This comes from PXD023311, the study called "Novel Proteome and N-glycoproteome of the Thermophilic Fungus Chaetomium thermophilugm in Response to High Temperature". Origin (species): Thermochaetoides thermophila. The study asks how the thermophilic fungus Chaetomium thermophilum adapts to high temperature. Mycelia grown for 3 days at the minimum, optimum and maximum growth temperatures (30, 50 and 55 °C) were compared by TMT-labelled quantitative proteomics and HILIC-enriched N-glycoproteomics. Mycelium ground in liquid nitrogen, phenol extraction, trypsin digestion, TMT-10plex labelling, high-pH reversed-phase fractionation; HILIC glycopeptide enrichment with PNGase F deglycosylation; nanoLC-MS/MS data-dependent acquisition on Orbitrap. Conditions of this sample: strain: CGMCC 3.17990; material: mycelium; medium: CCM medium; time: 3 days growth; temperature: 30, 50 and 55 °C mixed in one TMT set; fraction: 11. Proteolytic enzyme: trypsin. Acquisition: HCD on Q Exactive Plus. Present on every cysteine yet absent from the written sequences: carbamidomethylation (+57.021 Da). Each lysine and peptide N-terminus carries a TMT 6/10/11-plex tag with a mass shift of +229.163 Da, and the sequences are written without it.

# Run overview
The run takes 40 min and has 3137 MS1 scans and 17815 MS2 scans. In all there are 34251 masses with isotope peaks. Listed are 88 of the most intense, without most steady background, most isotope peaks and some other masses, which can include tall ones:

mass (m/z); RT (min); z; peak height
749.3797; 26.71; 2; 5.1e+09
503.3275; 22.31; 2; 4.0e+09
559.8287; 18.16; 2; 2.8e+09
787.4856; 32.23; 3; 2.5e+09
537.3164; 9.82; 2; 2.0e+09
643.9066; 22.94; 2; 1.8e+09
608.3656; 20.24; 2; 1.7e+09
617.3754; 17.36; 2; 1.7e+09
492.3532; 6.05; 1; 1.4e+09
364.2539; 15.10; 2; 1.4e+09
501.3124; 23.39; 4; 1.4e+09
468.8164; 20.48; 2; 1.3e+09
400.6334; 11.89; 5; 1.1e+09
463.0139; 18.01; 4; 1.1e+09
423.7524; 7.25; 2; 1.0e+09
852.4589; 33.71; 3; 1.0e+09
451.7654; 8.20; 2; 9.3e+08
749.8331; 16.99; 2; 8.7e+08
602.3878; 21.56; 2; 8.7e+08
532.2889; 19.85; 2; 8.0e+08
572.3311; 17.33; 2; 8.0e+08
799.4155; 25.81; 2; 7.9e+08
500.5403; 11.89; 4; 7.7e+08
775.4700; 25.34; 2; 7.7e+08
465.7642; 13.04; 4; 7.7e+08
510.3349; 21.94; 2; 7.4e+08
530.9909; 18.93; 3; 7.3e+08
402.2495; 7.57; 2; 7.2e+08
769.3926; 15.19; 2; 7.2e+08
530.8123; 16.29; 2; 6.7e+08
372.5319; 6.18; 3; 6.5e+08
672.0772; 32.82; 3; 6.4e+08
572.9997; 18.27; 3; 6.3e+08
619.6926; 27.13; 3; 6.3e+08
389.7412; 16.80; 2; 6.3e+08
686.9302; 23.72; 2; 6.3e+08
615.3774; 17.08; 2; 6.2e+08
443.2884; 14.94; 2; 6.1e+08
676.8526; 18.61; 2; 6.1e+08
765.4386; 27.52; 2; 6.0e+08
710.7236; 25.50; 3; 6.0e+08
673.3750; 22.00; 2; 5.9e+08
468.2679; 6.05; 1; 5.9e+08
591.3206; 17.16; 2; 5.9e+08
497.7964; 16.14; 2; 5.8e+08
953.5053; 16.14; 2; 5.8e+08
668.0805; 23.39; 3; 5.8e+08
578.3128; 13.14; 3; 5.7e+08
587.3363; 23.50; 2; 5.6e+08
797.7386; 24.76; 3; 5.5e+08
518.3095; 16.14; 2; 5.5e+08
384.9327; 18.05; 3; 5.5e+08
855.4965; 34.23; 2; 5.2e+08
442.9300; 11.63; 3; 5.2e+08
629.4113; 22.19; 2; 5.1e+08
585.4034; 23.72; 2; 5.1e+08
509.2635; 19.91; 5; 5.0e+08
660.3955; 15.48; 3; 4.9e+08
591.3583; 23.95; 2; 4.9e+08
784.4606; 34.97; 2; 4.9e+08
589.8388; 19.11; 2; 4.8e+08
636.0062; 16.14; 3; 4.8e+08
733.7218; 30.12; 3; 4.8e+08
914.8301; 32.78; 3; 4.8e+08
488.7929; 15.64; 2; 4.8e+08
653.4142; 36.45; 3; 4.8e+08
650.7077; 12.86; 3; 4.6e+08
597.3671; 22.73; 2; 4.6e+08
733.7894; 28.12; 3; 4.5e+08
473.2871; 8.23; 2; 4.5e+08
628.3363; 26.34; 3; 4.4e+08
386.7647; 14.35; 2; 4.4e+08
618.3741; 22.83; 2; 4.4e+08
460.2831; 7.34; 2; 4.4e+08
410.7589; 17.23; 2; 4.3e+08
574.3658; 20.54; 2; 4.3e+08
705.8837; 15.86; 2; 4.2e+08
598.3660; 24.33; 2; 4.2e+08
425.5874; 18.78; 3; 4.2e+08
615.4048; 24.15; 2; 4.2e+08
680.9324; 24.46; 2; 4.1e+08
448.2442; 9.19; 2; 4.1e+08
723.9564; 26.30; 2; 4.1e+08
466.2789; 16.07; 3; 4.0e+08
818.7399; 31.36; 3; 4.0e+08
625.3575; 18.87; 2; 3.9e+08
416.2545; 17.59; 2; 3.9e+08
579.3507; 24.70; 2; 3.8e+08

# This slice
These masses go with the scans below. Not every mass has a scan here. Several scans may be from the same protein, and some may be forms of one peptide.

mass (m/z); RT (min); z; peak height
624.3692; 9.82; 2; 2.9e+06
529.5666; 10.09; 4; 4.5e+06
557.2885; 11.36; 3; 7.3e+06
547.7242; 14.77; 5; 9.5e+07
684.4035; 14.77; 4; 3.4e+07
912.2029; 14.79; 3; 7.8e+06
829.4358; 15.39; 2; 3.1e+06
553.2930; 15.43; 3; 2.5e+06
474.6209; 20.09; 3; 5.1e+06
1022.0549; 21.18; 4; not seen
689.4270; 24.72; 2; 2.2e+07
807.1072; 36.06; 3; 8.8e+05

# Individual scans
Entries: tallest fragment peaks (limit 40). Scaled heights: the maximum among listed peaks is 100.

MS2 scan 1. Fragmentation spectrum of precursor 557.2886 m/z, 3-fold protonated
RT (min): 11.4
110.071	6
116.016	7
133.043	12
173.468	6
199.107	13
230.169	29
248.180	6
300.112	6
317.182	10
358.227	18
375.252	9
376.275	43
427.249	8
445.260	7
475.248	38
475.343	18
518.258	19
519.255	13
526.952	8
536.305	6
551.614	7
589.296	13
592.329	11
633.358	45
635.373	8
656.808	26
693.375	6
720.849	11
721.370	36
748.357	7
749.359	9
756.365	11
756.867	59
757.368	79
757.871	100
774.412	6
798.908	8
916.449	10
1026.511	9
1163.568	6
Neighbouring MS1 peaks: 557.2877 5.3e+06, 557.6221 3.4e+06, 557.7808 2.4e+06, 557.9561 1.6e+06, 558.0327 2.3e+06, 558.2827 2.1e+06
Interpreted peaks: {"y1": 376.28, "y2": 536.31, "y3": 633.36, "y3++": 317.18, "y5++": 475.25, "b1": 358.23, "b2": 445.26, "b3": 592.33, "b4": 721.37, "b6++": 519.26, "b2-H2O": 427.25, "a4": 693.38, "parent-NH3+++": 551.61, "imm. C(cam)": 133.04, "intact tag": 230.17}
Assignment: QSFECRPCK, probability 99%
Protein: DNA-directed RNA polymerase subunit beta (CTHT_0045510, G0S9E0, Chaetomium thermophilum)

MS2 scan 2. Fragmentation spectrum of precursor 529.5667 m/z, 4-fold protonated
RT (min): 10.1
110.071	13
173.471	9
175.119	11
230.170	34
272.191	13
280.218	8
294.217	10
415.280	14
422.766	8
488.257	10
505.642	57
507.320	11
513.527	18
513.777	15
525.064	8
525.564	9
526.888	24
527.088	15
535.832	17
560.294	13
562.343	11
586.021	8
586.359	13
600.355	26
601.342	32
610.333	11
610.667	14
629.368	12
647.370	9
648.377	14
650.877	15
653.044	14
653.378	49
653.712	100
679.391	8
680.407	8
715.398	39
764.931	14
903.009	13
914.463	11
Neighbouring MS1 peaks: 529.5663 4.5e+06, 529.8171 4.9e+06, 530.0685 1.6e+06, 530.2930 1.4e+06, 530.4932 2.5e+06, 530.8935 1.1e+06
Interpreted peaks: {"y1": 175.12, "y5": 488.26, "y6": 601.34, "y9": 914.46, "b1++": 294.22, "b3++": 422.77, "b7+++": 505.64, "b9+++": 562.34, "b10+++": 586.02, "parent-H2O++++": 525.06, "intact tag": 230.17, "b10+++ isotope": 586.36}
Assignment: KQEKPTDLGAQGR, probability 95%
Protein: Putative fructosyl amino acid protein (CTHT_0042710, G0SAL5, Chaetomium thermophilum)

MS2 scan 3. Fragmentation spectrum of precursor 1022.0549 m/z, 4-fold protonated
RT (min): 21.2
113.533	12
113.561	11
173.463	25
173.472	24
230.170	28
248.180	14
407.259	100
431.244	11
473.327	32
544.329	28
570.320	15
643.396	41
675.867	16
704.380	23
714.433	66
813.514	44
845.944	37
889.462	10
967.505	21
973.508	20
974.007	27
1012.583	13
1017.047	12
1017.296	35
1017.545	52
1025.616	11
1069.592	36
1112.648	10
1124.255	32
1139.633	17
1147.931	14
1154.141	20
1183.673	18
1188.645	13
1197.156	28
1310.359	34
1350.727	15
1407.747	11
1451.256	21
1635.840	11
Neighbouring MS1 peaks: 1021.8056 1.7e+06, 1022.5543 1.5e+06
Interpreted peaks: {"y2": 473.33, "y5": 813.51, "y5++": 407.26, "y8": 1139.63, "y8++": 570.32, "y10": 1350.73, "y10++": 675.87, "y11": 1407.75, "y11++": 704.38, "y13++": 845.94, "y14++": 889.46, "y16++": 973.51, "y22+++": 967.51, "b2": 431.24, "b3": 544.33, "b4": 643.40, "b5": 714.43, "b8": 1025.62, "b9": 1112.65, "b16++": 1069.59, "b19++": 1197.16, "b27++": 1635.84, "b19-NH3++": 1188.65, "parent-H2O++++": 1017.05, "parent-NH3++++": 1017.30, "intact tag": 230.17, "y16++ isotope": 974.01, "parent-NH3++++ isotope": 1017.55}
Assignment: NSLVAPTISAPKEEQNPASPWGPNPNDPSRPK via the M+2 peak, probability 99%
Protein: RNA-binding protein VTS1 (CTHT_0027430, G0S749, Chaetomium thermophilum)

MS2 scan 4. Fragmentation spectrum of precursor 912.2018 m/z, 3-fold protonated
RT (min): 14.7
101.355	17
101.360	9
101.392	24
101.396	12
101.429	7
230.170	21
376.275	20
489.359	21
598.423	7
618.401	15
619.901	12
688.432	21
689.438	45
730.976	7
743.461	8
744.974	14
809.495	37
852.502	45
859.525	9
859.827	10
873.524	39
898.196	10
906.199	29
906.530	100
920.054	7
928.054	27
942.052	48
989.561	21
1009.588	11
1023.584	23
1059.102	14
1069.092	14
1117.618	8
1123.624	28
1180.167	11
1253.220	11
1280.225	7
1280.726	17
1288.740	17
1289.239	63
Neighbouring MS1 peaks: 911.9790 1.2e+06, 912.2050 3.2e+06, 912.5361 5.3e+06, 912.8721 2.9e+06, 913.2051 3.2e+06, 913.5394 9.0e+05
Interpreted peaks: {"y1": 376.28, "y2": 489.36, "y3": 618.40, "y4": 689.44, "y5": 852.50, "y6": 989.56, "y7": 1117.62, "y14++": 1069.09, "b3": 598.42, "b7++": 619.90, "b8++": 688.43, "b9++": 744.97, "b10++": 809.50, "b11++": 873.52, "b12++": 942.05, "b13++": 1023.58, "b14++": 1059.10, "b15++": 1123.62, "b16++": 1180.17, "parent-H2O+++": 906.20, "parent-NH3+++": 906.53, "intact tag": 230.17}
Assignment: LVRPGKEHLEQHYAELK, probability 99%
Protein: Nucleoside diphosphate kinase (CTHT_0064950, G0SG41, Chaetomium thermophilum)

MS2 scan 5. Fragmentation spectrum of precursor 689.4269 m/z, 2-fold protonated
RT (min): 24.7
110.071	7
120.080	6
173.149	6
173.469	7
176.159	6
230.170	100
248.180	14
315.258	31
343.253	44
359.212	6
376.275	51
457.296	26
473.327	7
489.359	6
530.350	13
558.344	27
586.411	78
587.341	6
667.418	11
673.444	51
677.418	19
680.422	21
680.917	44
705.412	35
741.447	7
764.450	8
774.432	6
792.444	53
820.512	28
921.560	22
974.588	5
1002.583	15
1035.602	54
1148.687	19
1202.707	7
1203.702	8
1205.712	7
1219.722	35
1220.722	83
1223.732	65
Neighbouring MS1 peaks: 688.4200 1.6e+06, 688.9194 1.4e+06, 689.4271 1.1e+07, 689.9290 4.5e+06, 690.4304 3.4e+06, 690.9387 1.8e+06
Interpreted peaks: {"y1": 376.28, "y2": 489.36, "y3": 586.41, "y4": 673.44, "y5": 820.51, "y6": 921.56, "y7": 1035.60, "b1": 343.25, "b2": 457.30, "b3": 558.34, "b4": 705.41, "b5": 792.44, "b7": 1002.58, "b5-H2O": 774.43, "a1": 315.26, "a3": 530.35, "a4": 677.42, "a5": 764.45, "a7": 974.59, "parent-H2O++": 680.42, "parent-NH3++": 680.92, "imm. F": 120.08, "intact tag": 230.17}
Assignment: INTFSPLK, probability 99%
Protein: Putative calcineurin-binding protein (CTHT_0016020, G0S253, Chaetomium thermophilum)

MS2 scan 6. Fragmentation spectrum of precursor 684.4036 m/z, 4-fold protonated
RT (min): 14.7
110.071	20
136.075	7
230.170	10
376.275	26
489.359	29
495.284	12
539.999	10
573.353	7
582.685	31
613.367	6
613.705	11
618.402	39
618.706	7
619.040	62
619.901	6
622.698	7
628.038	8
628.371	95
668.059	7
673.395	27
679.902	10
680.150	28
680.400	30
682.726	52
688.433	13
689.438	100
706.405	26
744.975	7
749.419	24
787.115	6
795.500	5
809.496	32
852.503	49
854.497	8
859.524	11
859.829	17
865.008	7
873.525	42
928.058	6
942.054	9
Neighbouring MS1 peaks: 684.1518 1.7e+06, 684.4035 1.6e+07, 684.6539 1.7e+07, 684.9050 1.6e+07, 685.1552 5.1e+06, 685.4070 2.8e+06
Same neutral mass as scan 4, in a different charge state and at about the same time. Shared peaks include scan 4's b10++, b11++, b12++, y1, y2, y3, y4 and y5.
Interpreted peaks: {"y1": 376.28, "y2": 489.36, "y3": 618.40, "y4": 689.44, "y5": 852.50, "y6++": 495.28, "b7++": 619.90, "b8++": 688.43, "b9++": 744.98, "b10++": 809.50, "b10+++": 540.00, "b11++": 873.53, "b11+++": 582.69, "b12++": 942.05, "b12+++": 628.37, "b13+++": 682.73, "b14+++": 706.41, "b15+++": 749.42, "b16+++": 787.12, "b11-NH3++": 865.01, "parent-H2O++++": 679.90, "parent-NH3++++": 680.15, "imm. H": 110.07, "imm. Y": 136.08, "intact tag": 230.17, "parent-NH3++++ isotope": 680.40}
Assignment: LVRPGKEHLEQHYAELK, probability 99%
Protein: Nucleoside diphosphate kinase (CTHT_0064950, G0SG41, Chaetomium thermophilum)

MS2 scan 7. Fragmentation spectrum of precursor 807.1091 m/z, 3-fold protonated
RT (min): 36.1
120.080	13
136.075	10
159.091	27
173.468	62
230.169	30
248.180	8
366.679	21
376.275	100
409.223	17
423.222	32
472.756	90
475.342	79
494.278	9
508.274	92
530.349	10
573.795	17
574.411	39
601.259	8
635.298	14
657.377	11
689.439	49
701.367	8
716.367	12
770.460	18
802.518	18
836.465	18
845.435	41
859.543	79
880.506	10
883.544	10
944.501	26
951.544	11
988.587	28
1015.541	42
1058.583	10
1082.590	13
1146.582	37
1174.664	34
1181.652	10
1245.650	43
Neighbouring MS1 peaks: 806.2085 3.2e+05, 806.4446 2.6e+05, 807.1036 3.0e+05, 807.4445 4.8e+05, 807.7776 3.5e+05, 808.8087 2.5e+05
Interpreted peaks: {"y1": 376.28, "y2": 475.34, "y3": 574.41, "y4": 689.44, "y5": 802.52, "y6": 859.54, "y7": 988.59, "y8": 1174.66, "b4": 635.30, "b6": 845.44, "b7": 944.50, "b8": 1015.54, "b9": 1146.58, "b10": 1245.65, "b7-CH4SO": 880.51, "b8-CH4SO": 951.54, "b9-CH4SO": 1082.59, "b10-CH4SO": 1181.65, "imm. W": 159.09, "intact tag": 230.17}
Assignment: M[+15.9949]NSGPIVAMVWEGLDVVK, probability 99%
Protein: Nucleoside diphosphate kinase (CTHT_0064950, G0SG41, Chaetomium thermophilum)

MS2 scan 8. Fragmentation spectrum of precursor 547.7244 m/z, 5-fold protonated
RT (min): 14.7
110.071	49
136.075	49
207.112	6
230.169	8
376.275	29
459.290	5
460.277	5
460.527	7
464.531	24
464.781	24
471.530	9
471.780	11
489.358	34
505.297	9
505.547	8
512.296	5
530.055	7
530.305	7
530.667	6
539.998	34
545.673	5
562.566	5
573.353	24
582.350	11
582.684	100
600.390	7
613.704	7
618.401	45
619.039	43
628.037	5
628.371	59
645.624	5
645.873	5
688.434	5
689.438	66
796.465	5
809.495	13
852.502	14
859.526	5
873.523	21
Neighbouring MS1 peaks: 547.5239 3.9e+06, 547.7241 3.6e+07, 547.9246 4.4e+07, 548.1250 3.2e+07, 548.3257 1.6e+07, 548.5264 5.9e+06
Same neutral mass as scan 6, in a different charge state and at about the same time. The peaks in common include that scan's b11++, b11+++, b12+++, y1, y2, y3, y4 and y5.
Interpreted peaks: {"y1": 376.28, "y2": 489.36, "y3": 618.40, "y4": 689.44, "y5": 852.50, "b8++": 688.43, "b8+++": 459.29, "b10++": 809.50, "b10+++": 540.00, "b11++": 873.52, "b11+++": 582.68, "b12+++": 628.37, "y3-H2O": 600.39, "imm. H": 110.07, "imm. Y": 136.08, "intact tag": 230.17}
Assignment: LVRPGKEHLEQHYAELK, probability 99%
Protein: Nucleoside diphosphate kinase (CTHT_0064950, G0SG41, Chaetomium thermophilum)

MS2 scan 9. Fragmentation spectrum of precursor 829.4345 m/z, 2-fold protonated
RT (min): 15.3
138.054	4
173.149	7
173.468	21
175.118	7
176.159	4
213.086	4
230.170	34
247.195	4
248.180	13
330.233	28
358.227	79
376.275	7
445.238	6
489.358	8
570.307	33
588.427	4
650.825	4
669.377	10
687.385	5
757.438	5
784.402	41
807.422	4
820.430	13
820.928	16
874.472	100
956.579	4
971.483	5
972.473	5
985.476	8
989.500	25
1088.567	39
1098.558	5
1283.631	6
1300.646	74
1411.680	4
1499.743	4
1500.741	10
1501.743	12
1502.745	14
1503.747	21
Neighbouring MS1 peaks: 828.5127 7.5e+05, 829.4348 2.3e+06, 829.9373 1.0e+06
Interpreted peaks: {"y1": 175.12, "y10": 874.47, "y11": 989.50, "y12": 1088.57, "y14": 1300.65, "y14++": 650.83, "b1": 358.23, "b3": 570.31, "b4": 669.38, "b5": 784.40, "b8": 985.48, "b9": 1098.56, "y11-H2O": 971.48, "y11-NH3": 972.47, "a1": 330.23, "parent-H2O++": 820.43, "parent-NH3++": 820.93, "internal PD": 213.09, "intact tag": 230.17}
Assignment: QPDVN[+0.9840]GSGIGATVGR, probability 99%
Protein: Ribosomal RNA-processing protein 43 (CTHT_0014300, G0S1P1, Chaetomium thermophilum)

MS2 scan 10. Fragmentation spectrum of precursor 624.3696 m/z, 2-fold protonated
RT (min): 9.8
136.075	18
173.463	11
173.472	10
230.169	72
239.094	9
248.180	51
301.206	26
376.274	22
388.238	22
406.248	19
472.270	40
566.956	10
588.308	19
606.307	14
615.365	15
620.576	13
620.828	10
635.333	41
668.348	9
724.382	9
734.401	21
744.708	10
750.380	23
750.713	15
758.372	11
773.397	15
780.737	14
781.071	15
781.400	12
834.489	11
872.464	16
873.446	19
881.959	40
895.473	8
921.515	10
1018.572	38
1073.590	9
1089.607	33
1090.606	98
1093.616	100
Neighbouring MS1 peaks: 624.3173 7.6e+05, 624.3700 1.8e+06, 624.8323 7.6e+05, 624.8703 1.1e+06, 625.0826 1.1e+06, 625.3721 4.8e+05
Interpreted peaks: {"y1": 376.27, "y6": 834.49, "y7": 921.52, "b6": 773.40, "b7": 872.46, "parent-H2O++": 615.37, "intact tag": 230.17}
Assignment: PSGSTNVK, probability 80%
Protein: RNA-binding protein VTS1 (CTHT_0027430, G0S749, Chaetomium thermophilum), if the peptide is right

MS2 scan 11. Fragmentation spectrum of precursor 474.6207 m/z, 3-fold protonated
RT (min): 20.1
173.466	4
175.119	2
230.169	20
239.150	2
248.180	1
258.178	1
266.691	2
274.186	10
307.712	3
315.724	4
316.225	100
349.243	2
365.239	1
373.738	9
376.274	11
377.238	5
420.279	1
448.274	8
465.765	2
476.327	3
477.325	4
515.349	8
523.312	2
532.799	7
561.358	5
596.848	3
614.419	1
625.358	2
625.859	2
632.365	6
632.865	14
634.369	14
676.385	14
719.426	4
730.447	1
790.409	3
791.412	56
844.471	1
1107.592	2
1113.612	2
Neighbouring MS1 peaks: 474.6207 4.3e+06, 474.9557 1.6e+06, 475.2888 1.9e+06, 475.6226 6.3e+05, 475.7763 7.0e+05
Interpreted peaks: {"y1": 376.27, "y2++": 266.69, "y3++": 316.23, "y4++": 373.74, "y7++": 523.31, "b1": 377.24, "b2": 448.27, "b3": 561.36, "b4": 676.39, "b5": 791.41, "y2-NH3": 515.35, "y2-NH3++": 258.18, "y3-NH3": 614.42, "y3-NH3++": 307.71, "y5-NH3": 844.47, "a1": 349.24, "a2": 420.28, "intact tag": 230.17}
Assignment: FALDDVRK, probability 99%
Protein: RNA-binding protein VTS1 (CTHT_0027430, G0S749, Chaetomium thermophilum)

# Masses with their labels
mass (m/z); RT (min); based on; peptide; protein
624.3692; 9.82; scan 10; PSGSTNVK (uncertain); RNA-binding protein VTS1 (G0S749), if the peptide is right
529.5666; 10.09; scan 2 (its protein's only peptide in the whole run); KQEKPTDLGAQGR; Putative fructosyl amino acid protein (G0SAL5) (rests on one peptide)
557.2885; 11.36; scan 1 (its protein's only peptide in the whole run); QSFECRPCK; DNA-directed RNA polymerase subunit beta (G0S9E0) (rests on one peptide)
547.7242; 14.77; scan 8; LVRPGKEHLEQHYAELK; Nucleoside diphosphate kinase (G0SG41)
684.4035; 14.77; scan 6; LVRPGKEHLEQHYAELK; Nucleoside diphosphate kinase (G0SG41)
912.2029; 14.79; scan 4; LVRPGKEHLEQHYAELK; Nucleoside diphosphate kinase (G0SG41)
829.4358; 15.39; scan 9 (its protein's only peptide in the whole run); QPDVN[+0.9840]GSGIGATVGR; Ribosomal RNA-processing protein 43 (G0S1P1) (rests on one peptide)
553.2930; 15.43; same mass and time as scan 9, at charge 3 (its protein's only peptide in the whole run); QPDVN[+0.9840]GSGIGATVGR; Ribosomal RNA-processing protein 43 (G0S1P1) (rests on one peptide)
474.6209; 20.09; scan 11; FALDDVRK; RNA-binding protein VTS1 (G0S749)
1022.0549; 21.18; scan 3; NSLVAPTISAPKEEQNPASPWGPNPNDPSRPK via the M+2 peak; RNA-binding protein VTS1 (G0S749)
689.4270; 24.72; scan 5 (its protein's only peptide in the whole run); INTFSPLK; Putative calcineurin-binding protein (G0S253) (rests on one peptide)
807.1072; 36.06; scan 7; M[+15.9949]NSGPIVAMVWEGLDVVK; Nucleoside diphosphate kinase (G0SG41)

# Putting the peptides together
- Scans 3 and 11: 2 peptides of RNA-binding protein VTS1 (CTHT_0027430, G0S749, Chaetomium thermophilum). These scans cover residues 254-285 and 401-408 of its 631 residues. Scan 10 may belong here too.
- Scans 4, 6, 7 and 8: 2 peptides of Nucleoside diphosphate kinase (CTHT_0064950, G0SG41, Chaetomium thermophilum). These scans cover residues 40-56 and 68-85 of its 152 residues.